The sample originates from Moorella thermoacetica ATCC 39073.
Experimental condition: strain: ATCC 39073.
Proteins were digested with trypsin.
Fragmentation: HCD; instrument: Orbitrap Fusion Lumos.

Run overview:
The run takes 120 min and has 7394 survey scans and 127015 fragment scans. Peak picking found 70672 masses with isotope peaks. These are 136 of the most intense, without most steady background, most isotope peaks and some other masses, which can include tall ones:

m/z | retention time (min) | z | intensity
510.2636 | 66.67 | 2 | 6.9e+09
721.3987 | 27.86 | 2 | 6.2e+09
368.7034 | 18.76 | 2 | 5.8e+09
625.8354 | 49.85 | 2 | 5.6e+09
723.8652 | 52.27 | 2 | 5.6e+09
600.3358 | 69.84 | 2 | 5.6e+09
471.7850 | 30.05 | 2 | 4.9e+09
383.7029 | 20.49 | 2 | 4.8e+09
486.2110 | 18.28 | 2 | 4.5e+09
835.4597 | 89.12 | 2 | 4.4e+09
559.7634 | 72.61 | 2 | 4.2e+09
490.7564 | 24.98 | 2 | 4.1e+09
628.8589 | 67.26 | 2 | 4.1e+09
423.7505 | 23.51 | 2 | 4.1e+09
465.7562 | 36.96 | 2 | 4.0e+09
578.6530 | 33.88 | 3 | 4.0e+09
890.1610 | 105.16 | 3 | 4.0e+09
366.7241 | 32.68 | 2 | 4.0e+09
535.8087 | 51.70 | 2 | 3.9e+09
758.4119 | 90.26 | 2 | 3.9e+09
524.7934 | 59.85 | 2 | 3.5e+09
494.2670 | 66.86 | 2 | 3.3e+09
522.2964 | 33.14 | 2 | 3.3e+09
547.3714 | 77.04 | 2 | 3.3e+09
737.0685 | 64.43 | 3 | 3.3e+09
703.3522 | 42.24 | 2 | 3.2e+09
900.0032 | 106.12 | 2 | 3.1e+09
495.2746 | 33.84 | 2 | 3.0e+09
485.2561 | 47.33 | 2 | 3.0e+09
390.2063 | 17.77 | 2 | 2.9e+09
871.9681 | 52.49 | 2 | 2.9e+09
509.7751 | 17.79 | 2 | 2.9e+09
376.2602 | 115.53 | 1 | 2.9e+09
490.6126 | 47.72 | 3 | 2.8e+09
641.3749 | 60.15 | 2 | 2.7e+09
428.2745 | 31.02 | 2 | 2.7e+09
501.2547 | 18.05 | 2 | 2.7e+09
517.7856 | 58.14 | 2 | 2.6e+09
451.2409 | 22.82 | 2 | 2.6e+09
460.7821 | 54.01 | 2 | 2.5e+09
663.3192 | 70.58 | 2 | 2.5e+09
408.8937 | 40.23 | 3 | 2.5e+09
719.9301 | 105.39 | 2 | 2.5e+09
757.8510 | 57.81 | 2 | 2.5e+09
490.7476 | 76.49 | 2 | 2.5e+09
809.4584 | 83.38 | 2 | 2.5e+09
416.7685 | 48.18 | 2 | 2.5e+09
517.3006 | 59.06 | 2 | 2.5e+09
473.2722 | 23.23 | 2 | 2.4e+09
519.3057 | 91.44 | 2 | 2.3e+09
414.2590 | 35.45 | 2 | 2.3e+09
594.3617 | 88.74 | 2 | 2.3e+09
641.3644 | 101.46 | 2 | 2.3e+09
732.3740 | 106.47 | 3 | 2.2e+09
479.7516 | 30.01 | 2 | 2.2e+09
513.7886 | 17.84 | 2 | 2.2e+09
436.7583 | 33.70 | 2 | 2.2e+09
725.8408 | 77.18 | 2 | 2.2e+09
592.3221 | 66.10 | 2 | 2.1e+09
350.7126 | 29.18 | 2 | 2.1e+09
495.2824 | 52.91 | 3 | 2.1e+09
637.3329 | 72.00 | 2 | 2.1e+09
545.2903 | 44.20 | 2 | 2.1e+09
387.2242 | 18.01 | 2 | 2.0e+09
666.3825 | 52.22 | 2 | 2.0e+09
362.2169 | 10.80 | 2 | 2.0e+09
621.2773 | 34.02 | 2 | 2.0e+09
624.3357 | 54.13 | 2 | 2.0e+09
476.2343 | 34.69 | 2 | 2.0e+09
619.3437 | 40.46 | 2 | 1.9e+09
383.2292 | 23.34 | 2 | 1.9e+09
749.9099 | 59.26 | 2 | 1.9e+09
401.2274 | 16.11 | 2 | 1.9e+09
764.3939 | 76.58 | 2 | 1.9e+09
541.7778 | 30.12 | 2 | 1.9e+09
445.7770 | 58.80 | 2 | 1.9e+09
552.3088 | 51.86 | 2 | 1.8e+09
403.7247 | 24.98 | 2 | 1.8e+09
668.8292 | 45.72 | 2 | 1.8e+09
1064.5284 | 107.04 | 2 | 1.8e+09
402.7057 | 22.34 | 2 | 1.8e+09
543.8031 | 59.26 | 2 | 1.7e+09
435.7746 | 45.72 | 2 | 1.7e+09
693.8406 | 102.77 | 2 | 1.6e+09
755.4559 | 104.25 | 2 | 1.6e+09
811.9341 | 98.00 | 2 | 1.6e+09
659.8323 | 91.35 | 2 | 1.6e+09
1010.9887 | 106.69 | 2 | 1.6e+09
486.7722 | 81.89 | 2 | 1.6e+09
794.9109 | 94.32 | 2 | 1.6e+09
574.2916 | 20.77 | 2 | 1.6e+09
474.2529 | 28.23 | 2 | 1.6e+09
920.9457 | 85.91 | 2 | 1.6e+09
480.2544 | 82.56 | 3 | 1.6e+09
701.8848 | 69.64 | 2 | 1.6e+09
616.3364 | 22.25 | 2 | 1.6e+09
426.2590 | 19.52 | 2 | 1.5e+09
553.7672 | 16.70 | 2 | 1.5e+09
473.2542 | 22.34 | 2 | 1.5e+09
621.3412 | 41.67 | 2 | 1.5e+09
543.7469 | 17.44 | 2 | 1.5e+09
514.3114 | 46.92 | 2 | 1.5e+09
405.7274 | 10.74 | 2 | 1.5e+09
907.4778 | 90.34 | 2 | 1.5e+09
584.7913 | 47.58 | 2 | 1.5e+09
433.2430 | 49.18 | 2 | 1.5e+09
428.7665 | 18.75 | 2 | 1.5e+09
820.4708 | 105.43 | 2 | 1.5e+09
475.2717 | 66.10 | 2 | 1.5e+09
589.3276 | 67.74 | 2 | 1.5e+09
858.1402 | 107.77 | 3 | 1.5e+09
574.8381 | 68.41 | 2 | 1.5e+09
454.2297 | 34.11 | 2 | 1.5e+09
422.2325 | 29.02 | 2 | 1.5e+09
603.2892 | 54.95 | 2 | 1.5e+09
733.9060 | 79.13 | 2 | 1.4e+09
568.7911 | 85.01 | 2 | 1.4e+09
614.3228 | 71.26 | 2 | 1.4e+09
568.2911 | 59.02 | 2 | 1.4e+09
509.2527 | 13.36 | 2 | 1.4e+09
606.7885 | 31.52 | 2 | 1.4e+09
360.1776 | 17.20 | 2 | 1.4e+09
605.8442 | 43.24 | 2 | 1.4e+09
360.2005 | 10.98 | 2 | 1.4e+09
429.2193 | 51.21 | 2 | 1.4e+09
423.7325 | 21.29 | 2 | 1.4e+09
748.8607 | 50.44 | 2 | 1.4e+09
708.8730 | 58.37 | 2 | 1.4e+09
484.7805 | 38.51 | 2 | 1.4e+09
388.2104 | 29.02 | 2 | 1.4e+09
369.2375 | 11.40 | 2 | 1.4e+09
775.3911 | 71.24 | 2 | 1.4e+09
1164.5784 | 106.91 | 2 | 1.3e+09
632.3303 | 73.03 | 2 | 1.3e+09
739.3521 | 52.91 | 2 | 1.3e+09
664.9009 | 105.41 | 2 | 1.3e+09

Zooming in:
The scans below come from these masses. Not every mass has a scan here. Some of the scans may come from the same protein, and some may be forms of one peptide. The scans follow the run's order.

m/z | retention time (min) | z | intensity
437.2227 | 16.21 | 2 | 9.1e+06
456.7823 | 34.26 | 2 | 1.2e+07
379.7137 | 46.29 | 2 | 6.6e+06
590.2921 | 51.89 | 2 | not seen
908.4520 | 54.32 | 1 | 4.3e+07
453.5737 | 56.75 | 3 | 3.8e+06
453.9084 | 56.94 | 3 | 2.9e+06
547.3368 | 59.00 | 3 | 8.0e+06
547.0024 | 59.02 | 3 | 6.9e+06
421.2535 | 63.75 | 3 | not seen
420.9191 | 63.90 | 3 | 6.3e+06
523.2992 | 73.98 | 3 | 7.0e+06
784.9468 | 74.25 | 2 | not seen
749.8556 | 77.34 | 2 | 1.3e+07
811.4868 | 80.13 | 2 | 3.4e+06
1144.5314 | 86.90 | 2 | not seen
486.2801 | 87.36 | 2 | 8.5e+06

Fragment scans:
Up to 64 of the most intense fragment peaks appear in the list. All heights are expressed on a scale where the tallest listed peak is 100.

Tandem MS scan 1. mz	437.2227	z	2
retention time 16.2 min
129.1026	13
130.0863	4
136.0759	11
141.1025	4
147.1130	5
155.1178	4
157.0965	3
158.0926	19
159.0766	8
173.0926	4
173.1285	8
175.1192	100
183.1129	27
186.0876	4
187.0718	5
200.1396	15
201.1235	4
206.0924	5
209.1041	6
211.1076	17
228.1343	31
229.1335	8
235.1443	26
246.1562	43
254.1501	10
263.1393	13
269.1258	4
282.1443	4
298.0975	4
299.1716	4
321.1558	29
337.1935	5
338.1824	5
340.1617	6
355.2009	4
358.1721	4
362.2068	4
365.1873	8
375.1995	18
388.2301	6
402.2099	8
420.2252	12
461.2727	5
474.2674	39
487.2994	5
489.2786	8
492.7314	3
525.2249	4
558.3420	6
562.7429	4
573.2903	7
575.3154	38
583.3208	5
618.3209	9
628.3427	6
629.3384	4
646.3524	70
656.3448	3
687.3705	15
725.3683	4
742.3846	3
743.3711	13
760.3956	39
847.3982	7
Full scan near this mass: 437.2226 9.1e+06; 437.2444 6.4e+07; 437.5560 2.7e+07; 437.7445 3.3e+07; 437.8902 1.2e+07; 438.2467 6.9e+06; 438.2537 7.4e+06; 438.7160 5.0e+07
Interpreted peaks: 175.12 is y1; 246.16 is y2; 388.23 is y4; 487.30 is y5; 558.34 is y6; 187.07 is b2; 158.09 is y1-NH3; 159.08 is a2
Hits: {"DAEAVAAAR": "probable"}
Probably co-isolated: LNATVEAR (2+), giving 228.13 is b2; 299.17 is b3; 375.20 is y3; 474.27 is y4; 575.32 is y5; 646.35 is y6; 760.40 is y7

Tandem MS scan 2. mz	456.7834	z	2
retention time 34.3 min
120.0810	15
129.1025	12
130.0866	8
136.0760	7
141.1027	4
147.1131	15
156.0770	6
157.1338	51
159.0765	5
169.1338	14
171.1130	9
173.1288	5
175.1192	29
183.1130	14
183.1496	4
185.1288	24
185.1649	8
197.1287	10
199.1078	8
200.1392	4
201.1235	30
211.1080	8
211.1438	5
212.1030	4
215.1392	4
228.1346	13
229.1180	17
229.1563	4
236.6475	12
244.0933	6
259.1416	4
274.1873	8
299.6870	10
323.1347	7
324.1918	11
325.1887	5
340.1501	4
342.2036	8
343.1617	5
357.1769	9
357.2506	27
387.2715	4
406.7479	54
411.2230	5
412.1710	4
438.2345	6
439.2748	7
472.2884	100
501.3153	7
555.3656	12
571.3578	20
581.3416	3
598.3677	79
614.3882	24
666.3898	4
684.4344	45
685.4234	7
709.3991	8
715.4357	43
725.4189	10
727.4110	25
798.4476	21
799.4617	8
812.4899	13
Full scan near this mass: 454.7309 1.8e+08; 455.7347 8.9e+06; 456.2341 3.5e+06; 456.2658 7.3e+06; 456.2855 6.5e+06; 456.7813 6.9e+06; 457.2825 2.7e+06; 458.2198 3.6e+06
Interpreted peaks: 175.12 is y1; 472.29 is y4; 236.65 is y4²⁺; 571.36 is y5; 684.43 is y6; 229.12 is b2; 342.20 is b3; 259.14 is y2-NH3; 228.13 is y4-NH3²⁺; 211.11 is b2-H2O; 324.19 is b3-H2O; 201.12 is a2
Hits: {"EVLVPVTR": "possible"}

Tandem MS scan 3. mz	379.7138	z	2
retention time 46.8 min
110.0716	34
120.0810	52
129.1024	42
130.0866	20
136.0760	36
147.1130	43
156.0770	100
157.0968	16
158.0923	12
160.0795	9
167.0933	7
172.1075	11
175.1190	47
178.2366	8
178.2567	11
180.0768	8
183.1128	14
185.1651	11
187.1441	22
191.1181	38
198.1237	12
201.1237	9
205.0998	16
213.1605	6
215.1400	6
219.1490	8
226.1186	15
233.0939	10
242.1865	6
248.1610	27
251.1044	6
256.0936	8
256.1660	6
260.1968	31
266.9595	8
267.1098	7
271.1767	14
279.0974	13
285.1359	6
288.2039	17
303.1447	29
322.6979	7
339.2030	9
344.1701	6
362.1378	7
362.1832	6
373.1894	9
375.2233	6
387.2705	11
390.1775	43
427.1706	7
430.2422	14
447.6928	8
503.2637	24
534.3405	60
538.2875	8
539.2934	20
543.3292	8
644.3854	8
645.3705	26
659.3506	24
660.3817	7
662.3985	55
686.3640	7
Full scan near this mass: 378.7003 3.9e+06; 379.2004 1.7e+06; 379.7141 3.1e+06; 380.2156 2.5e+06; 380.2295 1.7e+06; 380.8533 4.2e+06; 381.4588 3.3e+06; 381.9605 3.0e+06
Interpreted peaks: 156.08 is y1; 303.14 is y2; 390.18 is y3; 503.26 is y4; 659.35 is y6; 157.10 is b2; 256.17 is b3; 285.14 is y2-H2O; 129.10 is a2; 110.07 is immonium H; 120.08 is immonium F
Hits: {"VGVISFH": "confident"}

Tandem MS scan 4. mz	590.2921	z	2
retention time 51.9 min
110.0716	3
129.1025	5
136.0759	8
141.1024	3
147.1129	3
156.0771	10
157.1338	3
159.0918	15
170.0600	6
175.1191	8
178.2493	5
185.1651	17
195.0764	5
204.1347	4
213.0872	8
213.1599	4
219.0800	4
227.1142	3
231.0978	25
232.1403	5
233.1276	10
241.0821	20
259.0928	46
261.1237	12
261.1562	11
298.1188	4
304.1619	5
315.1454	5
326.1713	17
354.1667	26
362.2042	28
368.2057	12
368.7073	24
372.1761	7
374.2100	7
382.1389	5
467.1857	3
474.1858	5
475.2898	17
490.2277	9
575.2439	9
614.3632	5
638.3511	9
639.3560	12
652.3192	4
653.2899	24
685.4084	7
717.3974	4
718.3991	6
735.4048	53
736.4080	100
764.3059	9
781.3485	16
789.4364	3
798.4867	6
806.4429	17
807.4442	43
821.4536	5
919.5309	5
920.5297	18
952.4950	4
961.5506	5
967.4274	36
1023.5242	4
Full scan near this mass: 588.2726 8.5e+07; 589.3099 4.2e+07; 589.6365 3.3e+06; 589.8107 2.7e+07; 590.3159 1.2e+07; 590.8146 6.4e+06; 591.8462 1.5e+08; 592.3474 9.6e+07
Interpreted peaks: 175.12 is y1; 304.16 is y2; 490.23 is y4; 653.29 is y5; 781.35 is y6; 967.43 is y7; 213.16 is b2; 185.17 is a2; 136.08 is immonium Y; 159.09 is immonium W
Hits: {"VIWQYGEER": "confident"}
Probably co-isolated: EEIAPYLTGGK (2+), giving 147.11 is y1; 204.13 is y2; 259.09 is b2; 261.16 is y3; 362.20 is y4; 372.18 is b3; 475.29 is y5; 638.35 is y6; 735.40 is y7; 806.44 is y8; 919.53 is y9

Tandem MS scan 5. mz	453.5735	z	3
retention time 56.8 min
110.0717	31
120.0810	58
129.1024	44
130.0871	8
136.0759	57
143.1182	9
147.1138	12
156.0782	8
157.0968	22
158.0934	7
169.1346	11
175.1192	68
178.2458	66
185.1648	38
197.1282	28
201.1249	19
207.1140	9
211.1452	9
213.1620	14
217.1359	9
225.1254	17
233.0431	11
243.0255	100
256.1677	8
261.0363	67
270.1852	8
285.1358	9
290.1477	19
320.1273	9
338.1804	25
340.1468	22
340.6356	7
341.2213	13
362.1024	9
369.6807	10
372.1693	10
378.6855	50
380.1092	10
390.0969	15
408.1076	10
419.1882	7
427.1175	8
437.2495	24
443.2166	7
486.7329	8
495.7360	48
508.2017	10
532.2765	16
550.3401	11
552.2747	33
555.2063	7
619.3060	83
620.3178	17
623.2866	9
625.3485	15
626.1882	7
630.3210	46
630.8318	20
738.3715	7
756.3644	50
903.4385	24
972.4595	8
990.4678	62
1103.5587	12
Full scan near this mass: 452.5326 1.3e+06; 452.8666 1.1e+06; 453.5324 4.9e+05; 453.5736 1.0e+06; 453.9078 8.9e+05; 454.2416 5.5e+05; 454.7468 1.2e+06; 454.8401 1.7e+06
Relative to scan 3, this peptide measures about 600.29 Da heavier. Shared peaks include that scan's b2 and b3. Shifted by that mass: scan 3's y1 to 756.36 (y6 here), y2 to 903.44 (y7 here), y3 to 990.47 (y8 here), y4 to 1103.56 (y9 here).
Interpreted peaks: 175.12 is y1; 290.15 is y2; 419.19 is y3; 532.28 is y4; 619.31 is y5; 756.36 is y6; 378.69 is y6²⁺; 903.44 is y7; 990.47 is y8; 495.74 is y8²⁺; 1103.56 is y9; 552.27 is y9²⁺; 630.32 is y11²⁺; 157.10 is b2; 256.17 is b3; 158.09 is y1-NH3; 369.68 is y6-H2O²⁺; 443.22 is y7-H2O²⁺; 972.46 is y8-H2O; 486.73 is y8-H2O²⁺; 129.10 is a2; 185.16 is int(VI-CO); 201.12 is int(IS); 213.16 is int(VI); 285.14 is int(FH); 338.18 is int(HSL); 372.17 is int(SFH); 110.07 is immonium H; 120.08 is immonium F
Hits: {"VGVISFHSLEDR": "confident"}

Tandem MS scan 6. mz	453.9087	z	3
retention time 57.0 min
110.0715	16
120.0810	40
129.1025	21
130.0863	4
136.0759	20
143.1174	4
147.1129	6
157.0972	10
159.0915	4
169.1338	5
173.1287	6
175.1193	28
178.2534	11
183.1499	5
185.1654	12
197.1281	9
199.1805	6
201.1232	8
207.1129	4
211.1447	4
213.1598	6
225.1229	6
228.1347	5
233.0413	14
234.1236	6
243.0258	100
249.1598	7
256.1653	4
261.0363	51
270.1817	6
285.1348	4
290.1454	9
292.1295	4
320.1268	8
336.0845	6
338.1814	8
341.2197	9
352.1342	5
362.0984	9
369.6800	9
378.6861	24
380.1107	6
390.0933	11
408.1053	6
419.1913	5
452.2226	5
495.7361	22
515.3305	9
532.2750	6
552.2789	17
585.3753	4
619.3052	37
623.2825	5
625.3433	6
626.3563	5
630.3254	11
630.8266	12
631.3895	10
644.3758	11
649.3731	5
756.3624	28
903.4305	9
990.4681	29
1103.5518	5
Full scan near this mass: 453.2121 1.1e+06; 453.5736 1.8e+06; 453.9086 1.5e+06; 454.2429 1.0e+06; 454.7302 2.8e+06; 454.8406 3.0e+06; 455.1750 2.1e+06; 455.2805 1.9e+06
Interpreted peaks: 175.12 is y1; 290.15 is y2; 419.19 is y3; 532.28 is y4; 619.31 is y5; 756.36 is y6; 378.69 is y6²⁺; 903.43 is y7; 452.22 is y7²⁺; 990.47 is y8; 495.74 is y8²⁺; 1103.55 is y9; 552.28 is y9²⁺; 630.33 is y11²⁺; 157.10 is b2; 256.17 is b3; 369.68 is y6-H2O²⁺; 129.10 is a2; 173.13 is int(IS-CO); 185.17 is int(VI-CO); 201.12 is int(IS); 213.16 is int(VI); 270.18 is int(GVI); 285.13 is int(FH); 338.18 is int(HSL); 110.07 is immonium H; 120.08 is immonium F; 630.83 is y11²⁺ isotope
Hits: {"VGVISFHSLEDR isolated at M+1": "confident"}

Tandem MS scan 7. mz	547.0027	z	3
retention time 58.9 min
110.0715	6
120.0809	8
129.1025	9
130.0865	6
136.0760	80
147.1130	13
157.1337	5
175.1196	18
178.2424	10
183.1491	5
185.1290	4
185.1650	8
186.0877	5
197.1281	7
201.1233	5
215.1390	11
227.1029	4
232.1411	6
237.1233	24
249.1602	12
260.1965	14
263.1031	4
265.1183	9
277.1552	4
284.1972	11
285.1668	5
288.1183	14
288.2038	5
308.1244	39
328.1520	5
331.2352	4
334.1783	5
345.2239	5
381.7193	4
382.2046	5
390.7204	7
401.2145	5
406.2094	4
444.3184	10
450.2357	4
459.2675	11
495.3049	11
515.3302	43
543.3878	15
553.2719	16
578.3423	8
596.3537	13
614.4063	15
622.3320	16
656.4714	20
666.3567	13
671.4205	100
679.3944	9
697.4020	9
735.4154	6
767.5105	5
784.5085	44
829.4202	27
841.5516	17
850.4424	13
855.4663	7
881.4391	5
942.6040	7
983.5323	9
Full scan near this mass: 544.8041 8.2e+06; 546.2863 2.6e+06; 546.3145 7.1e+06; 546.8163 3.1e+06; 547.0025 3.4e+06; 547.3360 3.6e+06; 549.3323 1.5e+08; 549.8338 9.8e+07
Interpreted peaks: 147.11 is y1; 260.20 is y2; 444.32 is y4; 543.39 is y5; 656.47 is y6; 841.55 is y8; 942.60 is y9; 285.17 is b2; 495.30 is b4; 596.35 is b5; 697.40 is b6; 855.47 is b8; 983.53 is b9; 129.10 is y1-H2O; 130.09 is y1-NH3; 767.51 is y7-NH3; 578.34 is b5-H2O; 679.39 is b6-H2O; 390.72 is b7-H2O²⁺; 284.20 is int(LVA)
Hits: {"QRPITTTGQLVAIIK": "confident"}
Probably co-isolated: SGYLGVGIVAR (2+), giving 175.12 is y1; 308.12 is b3; 345.22 is y3; 515.33 is y5; 671.42 is y7; 784.51 is y8

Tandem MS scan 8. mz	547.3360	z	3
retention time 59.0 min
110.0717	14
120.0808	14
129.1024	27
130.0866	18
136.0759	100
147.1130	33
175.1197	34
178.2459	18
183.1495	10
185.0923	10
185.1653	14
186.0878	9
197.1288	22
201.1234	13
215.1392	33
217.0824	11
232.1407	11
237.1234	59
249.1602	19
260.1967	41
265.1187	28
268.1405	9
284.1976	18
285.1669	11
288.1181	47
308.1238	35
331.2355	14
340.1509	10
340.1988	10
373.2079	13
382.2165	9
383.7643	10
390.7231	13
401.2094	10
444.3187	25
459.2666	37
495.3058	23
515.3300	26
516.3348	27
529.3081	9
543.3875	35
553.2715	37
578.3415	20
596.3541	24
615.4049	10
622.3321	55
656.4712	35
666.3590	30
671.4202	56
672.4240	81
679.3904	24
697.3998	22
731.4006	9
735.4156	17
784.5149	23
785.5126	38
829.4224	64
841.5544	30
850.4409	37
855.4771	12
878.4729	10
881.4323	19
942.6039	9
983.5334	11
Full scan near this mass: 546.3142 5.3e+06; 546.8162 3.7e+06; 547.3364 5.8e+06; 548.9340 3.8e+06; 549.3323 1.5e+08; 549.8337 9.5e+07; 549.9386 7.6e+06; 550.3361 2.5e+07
Interpreted peaks: 147.11 is y1; 260.20 is y2; 444.32 is y4; 543.39 is y5; 656.47 is y6; 841.55 is y8; 942.60 is y9; 285.17 is b2; 382.22 is b3; 495.31 is b4; 596.35 is b5; 697.40 is b6; 855.48 is b8; 983.53 is b9; 129.10 is y1-H2O; 130.09 is y1-NH3; 268.14 is b2-NH3; 578.34 is b5-H2O; 679.39 is b6-H2O; 340.20 is b6-H2O²⁺; 390.72 is b7-H2O²⁺; 284.20 is int(LVA)
Hits: {"QRPITTTGQLVAIIK isolated at M+1": "confident"}

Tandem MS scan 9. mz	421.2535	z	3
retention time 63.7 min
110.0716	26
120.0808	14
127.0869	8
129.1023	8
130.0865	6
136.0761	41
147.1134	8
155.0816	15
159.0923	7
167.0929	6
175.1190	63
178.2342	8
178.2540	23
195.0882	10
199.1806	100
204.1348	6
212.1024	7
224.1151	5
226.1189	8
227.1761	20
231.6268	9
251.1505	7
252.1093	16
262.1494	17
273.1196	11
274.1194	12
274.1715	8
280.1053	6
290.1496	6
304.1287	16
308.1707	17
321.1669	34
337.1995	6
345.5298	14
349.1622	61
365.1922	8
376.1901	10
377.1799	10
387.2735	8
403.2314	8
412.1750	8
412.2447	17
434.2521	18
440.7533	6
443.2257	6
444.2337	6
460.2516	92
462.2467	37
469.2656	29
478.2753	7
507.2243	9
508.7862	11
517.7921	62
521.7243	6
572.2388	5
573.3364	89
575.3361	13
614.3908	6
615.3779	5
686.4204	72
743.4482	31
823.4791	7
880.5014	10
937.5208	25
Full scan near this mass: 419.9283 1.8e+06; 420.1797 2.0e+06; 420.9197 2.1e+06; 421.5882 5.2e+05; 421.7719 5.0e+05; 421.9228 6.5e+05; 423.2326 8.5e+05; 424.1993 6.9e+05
Interpreted peaks: 175.12 is y1; 290.15 is y2; 403.23 is y3; 460.25 is y4; 573.34 is y5; 686.42 is y6; 823.48 is y7; 412.24 is y7²⁺; 880.50 is y8; 440.75 is y8²⁺; 937.52 is y9; 469.27 is y9²⁺; 517.79 is y10²⁺; 345.53 is y10³⁺; 227.18 is b2; 575.34 is b6; 273.12 is y2-NH3; 443.23 is y4-NH3; 508.79 is y10-H2O²⁺; 199.18 is a2; 127.09 is int(PG-CO); 155.08 is int(PG); 167.09 is int(GH-CO); 195.09 is int(GH); 212.10 is int(PGG); 251.15 is int(HL); 252.11 is int(GGH); 308.17 is int(GHL); 349.16 is int(PGGH); 365.19 is int(GGHL); 462.25 is int(PGGHL); 110.07 is immonium H
Hits: {"LLPGGHLLGLDR isolated at M+1": "confident"}

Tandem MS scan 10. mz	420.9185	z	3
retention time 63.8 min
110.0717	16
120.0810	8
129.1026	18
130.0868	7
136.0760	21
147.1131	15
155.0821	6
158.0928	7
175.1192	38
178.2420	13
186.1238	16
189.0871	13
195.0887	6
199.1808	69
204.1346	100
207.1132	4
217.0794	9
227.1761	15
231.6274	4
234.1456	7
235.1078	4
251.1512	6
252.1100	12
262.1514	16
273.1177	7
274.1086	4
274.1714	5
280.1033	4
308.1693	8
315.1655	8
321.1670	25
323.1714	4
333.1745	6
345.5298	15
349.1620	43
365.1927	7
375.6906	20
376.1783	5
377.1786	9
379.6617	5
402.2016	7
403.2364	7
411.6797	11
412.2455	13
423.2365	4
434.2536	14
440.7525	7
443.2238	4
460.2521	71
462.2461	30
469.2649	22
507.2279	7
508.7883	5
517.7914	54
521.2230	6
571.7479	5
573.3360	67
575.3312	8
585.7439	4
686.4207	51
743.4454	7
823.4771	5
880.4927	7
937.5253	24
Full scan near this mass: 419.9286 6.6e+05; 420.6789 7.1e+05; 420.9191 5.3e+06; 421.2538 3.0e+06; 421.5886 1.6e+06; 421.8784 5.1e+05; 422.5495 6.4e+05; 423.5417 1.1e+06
Interpreted peaks: 175.12 is y1; 460.25 is y4; 573.34 is y5; 686.42 is y6; 823.48 is y7; 412.25 is y7²⁺; 440.75 is y8²⁺; 937.53 is y9; 469.26 is y9²⁺; 517.79 is y10²⁺; 345.53 is y10³⁺; 227.18 is b2; 575.33 is b6; 158.09 is y1-NH3; 273.12 is y2-NH3; 443.22 is y4-NH3; 508.79 is y10-H2O²⁺; 199.18 is a2; 155.08 is int(PG); 195.09 is int(GH); 251.15 is int(HL); 252.11 is int(GGH); 349.16 is int(PGGH); 365.19 is int(GGHL); 462.25 is int(PGGHL); 110.07 is immonium H
Hits: {"LLPGGHLLGLDR": "confident"}

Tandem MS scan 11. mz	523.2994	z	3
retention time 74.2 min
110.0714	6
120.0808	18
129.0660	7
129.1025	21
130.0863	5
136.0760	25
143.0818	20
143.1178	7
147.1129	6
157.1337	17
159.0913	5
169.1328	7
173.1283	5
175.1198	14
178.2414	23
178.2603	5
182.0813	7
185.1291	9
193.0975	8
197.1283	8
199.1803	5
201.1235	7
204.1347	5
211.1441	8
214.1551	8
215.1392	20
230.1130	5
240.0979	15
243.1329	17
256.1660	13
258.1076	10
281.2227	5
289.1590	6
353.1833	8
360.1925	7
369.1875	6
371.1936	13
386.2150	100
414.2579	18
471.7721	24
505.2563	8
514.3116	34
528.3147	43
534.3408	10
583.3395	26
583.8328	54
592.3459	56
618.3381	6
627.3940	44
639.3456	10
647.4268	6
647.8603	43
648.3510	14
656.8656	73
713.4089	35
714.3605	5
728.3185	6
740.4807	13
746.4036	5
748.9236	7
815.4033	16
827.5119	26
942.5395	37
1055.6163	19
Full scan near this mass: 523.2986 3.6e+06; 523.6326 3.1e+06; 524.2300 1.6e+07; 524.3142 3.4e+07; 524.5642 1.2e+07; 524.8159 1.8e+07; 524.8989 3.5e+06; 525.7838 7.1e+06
Interpreted peaks: 175.12 is y1; 289.16 is y3; 386.22 is y4; 514.31 is y5; 627.39 is y6; 740.48 is y7; 827.51 is y8; 414.26 is y8²⁺; 942.54 is y9; 471.77 is y9²⁺; 1055.62 is y10; 528.31 is y10²⁺; 592.35 is y11²⁺; 656.87 is y12²⁺; 713.41 is y13²⁺; 748.92 is y14²⁺; 143.08 is b2; 256.17 is b3; 369.19 is y4-NH3; 583.34 is y11-H2O²⁺; 583.83 is y11-NH3²⁺; 647.86 is y12-H2O²⁺; 648.35 is y12-NH3²⁺; 157.13 is int(AL-CO); 173.13 is int(SI-CO); 185.13 is int(AL); 201.12 is int(SI); 215.14 is int(LE-CO); 230.11 is int(EQ-CO); 240.10 is int(EQ-H2O); 243.13 is int(LE); 258.11 is int(EQ); 353.18 is int(LEQ-H2O); 371.19 is int(LEQ)
Hits: {"AALEQLDSILKPGGR": "confident"}

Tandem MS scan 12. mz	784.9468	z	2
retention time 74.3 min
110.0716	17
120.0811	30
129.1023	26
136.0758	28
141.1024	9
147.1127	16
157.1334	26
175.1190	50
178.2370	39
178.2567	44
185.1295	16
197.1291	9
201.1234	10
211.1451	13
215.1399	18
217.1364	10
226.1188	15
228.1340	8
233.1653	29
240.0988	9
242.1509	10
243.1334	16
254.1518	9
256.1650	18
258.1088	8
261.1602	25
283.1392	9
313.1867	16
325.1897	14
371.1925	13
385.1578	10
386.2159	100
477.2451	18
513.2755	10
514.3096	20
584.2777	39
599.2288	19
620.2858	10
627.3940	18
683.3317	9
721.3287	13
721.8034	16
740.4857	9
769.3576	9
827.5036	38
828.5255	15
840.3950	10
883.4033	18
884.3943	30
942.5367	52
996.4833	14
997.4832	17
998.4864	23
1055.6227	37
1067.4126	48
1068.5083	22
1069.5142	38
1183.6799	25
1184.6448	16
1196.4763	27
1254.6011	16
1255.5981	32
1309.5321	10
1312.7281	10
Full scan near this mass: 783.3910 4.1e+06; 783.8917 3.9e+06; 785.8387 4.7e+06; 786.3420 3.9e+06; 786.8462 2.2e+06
Interpreted peaks: 175.12 is y1; 386.22 is y4; 514.31 is y5; 627.39 is y6; 740.49 is y7; 827.50 is y8; 942.54 is y9; 1055.62 is y10; 1183.68 is y11; 1312.73 is y12; 256.17 is b3; 371.19 is int(LEQ)
Hits: {"AALEQLDSILKPGGR isolated at M+1": "confident"}

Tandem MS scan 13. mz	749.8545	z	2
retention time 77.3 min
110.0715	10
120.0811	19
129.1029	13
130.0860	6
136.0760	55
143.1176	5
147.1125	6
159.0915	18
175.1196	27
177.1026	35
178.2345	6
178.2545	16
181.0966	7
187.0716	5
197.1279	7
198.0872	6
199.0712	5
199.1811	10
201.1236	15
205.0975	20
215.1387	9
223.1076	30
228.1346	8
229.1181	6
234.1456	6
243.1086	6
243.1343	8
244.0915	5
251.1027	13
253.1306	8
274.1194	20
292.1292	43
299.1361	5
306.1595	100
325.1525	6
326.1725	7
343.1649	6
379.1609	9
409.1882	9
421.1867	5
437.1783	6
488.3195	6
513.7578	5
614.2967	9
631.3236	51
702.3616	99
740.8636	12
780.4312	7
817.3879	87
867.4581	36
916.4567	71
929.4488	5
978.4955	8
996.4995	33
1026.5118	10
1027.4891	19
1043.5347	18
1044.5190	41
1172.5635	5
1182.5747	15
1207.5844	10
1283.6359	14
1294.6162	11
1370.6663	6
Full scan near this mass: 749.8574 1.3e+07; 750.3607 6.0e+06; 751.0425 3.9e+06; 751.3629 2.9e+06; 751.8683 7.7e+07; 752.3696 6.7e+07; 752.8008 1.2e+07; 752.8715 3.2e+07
Interpreted peaks: 175.12 is y1; 306.16 is y2; 421.19 is y3; 631.32 is y5; 702.36 is y6; 817.39 is y7; 916.46 is y8; 1044.52 is y9; 1207.58 is y10; 1294.62 is y11; 205.10 is b2; 292.13 is b3; 614.30 is y5-NH3; 1026.51 is y9-H2O; 1027.49 is y9-NH3; 513.76 is y9-H2O²⁺; 274.12 is b3-H2O; 437.18 is b4-H2O; 177.10 is a2; 187.07 is int(DA); 201.12 is int(LD-CO); 223.11 is int(SY-CO); 228.13 is int(QV); 229.12 is int(LD); 251.10 is int(SY); 326.17 is int(PLD); 379.16 is int(SYQ); 120.08 is immonium F; 136.08 is immonium Y
Hits: {"GFSYQVDAPLDMR": "confident"}

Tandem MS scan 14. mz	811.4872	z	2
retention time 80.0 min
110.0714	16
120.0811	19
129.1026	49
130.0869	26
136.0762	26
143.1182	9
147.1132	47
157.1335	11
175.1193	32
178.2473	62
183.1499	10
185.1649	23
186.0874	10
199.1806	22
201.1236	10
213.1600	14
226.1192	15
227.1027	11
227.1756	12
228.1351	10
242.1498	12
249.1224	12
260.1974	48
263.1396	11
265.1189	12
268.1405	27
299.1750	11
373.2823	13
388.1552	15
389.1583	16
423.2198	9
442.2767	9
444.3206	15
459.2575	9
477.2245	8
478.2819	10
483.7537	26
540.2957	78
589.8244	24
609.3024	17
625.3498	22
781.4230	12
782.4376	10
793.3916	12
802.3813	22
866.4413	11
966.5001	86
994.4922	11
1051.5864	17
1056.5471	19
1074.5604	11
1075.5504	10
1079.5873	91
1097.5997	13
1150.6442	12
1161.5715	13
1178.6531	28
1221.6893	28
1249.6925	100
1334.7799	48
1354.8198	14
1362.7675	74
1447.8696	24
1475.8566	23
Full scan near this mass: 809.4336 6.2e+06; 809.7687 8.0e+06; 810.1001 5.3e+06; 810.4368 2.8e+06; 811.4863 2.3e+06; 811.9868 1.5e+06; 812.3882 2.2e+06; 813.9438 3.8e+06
Compared with scan 7, the neutral mass is about 17.03 Da lighter. The peaks in common include scan 7's y1, y2 and y4. Moved by the same mass: scan 7's b2 to 268.14, b4 to 478.28, b9 to 966.50.
Interpreted peaks: 147.11 is y1; 260.20 is y2; 373.28 is y3; 444.32 is y4; 1354.82 is y13; 268.14 is b2; 478.28 is b4; 781.42 is b7; 966.50 is b9; 483.75 is b9²⁺; 1079.59 is b10; 540.30 is b10²⁺; 1178.65 is b11; 589.82 is b11²⁺; 1249.69 is b12; 625.35 is b12²⁺; 1362.77 is b13; 1475.86 is b14; 129.10 is y1-H2O; 130.09 is y1-NH3; 1051.59 is a10; 1221.69 is a12; 1334.78 is a13; 1447.87 is a14; 185.16 is int(LV-CO); 186.09 is int(GQ); 199.18 is int(II-CO); 213.16 is int(LV); 227.18 is int(II); 242.15 is int(QL)
Hits: {"[Gln->pyro-Glu]-QRPITTTGQLVAIIK": "confident"}

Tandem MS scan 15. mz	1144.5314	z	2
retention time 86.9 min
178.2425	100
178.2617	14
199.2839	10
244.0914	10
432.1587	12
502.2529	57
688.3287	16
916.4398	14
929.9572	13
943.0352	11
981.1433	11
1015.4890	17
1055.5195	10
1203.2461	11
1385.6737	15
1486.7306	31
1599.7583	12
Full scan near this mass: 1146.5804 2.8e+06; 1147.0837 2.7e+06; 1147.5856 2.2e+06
Interpreted peaks: 502.25 is y4; 688.33 is y5; 1015.49 is y8; 1385.67 is y12; 1486.73 is y13; 432.16 is b4
Hits: {"MGQDQELTAAEVVNNWPEEK": "probable"}

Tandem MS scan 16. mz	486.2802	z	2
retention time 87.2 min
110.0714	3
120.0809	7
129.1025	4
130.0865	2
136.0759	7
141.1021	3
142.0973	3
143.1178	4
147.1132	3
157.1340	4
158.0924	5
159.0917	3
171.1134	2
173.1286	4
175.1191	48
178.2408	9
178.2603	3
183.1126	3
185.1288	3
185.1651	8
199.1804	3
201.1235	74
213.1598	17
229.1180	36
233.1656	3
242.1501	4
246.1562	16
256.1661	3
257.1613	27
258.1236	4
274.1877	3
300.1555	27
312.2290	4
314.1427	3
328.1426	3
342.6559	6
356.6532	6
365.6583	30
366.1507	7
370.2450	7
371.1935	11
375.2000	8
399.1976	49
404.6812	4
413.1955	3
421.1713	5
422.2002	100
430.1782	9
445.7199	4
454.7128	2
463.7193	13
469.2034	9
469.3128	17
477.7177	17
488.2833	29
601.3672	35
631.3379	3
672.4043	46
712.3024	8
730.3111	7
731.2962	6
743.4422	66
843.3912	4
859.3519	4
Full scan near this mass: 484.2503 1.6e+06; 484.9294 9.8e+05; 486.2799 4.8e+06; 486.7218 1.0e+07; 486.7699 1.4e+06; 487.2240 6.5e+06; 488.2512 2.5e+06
Interpreted peaks: 175.12 is y1; 246.16 is y2; 375.20 is y3; 488.28 is y4; 601.37 is y5; 672.40 is y6; 743.44 is y7; 229.12 is b2; 300.16 is b3; 371.19 is b4; 158.09 is y1-NH3; 201.12 is a2; 157.13 is int(LA-CO); 185.13 is int(LA); 256.17 is int(LAA)
Hits: {"DLAAILEAR": "confident"}

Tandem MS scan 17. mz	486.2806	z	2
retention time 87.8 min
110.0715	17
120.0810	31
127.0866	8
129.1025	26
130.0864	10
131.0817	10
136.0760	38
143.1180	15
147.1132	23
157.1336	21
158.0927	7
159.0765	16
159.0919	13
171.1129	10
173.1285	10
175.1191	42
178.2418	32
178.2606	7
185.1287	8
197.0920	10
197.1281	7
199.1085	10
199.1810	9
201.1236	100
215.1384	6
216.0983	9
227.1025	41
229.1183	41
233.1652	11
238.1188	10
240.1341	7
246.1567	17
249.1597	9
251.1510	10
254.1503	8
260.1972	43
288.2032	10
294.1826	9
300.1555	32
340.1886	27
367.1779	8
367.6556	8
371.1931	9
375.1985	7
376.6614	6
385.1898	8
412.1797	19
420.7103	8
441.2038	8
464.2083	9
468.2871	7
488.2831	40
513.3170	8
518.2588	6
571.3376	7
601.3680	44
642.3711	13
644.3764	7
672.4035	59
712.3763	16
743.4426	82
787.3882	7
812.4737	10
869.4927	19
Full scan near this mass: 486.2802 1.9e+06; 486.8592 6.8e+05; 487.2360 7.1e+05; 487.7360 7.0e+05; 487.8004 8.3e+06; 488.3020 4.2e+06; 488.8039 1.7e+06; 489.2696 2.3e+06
Same precursor as scan 16. Recurring here: scan 16's b4, y1, y2, y3, y4, y5, y6 and y7.
Interpreted peaks: 175.12 is y1; 246.16 is y2; 375.20 is y3; 488.28 is y4; 601.37 is y5; 672.40 is y6; 743.44 is y7; 229.12 is b2; 300.16 is b3; 371.19 is b4; 158.09 is y1-NH3; 201.12 is a2; 157.13 is int(LA-CO); 185.13 is int(LA)
Hits: {"DLAAILEAR": "confident"}

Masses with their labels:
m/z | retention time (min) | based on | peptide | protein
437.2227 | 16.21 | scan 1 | DAEAVAAAR | rsmH
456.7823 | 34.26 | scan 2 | EVLVPVTR (only a guess) | rsmH, if the peptide is right
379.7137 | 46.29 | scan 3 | VGVISFH | rsmH
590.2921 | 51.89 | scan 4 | VIWQYGEER | rsmH
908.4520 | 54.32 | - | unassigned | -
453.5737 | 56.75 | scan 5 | VGVISFHSLEDR | rsmH
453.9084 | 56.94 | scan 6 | VGVISFHSLEDR isolated at M+1 | rsmH
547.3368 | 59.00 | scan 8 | QRPITTTGQLVAIIK isolated at M+1 | rsmH
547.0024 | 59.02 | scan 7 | QRPITTTGQLVAIIK | rsmH
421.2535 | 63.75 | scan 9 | LLPGGHLLGLDR isolated at M+1 | rsmH
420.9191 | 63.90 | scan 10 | LLPGGHLLGLDR | rsmH
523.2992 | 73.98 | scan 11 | AALEQLDSILKPGGR | rsmH
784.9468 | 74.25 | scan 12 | AALEQLDSILKPGGR isolated at M+1 | rsmH
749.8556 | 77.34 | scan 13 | GFSYQVDAPLDMR | rsmH
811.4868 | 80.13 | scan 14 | [Gln->pyro-Glu]-QRPITTTGQLVAIIK | rsmH
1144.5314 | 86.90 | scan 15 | MGQDQELTAAEVVNNWPEEK | rsmH
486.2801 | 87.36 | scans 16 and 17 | DLAAILEAR | rsmH

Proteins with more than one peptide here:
- Scans 1, 3, 4, 5, 6, 7, 8, 9, 10, 11, 12, 13, 14, 15, 16 and 17: 10 peptides of Ribosomal RNA small subunit methyltransferase H (rsmH, Q2RK87). These scans cover residues 43-63, 82-90, 115-147, 151-159, 174-188 and 223-249 of its 318 residues. Scan 2 may belong here too.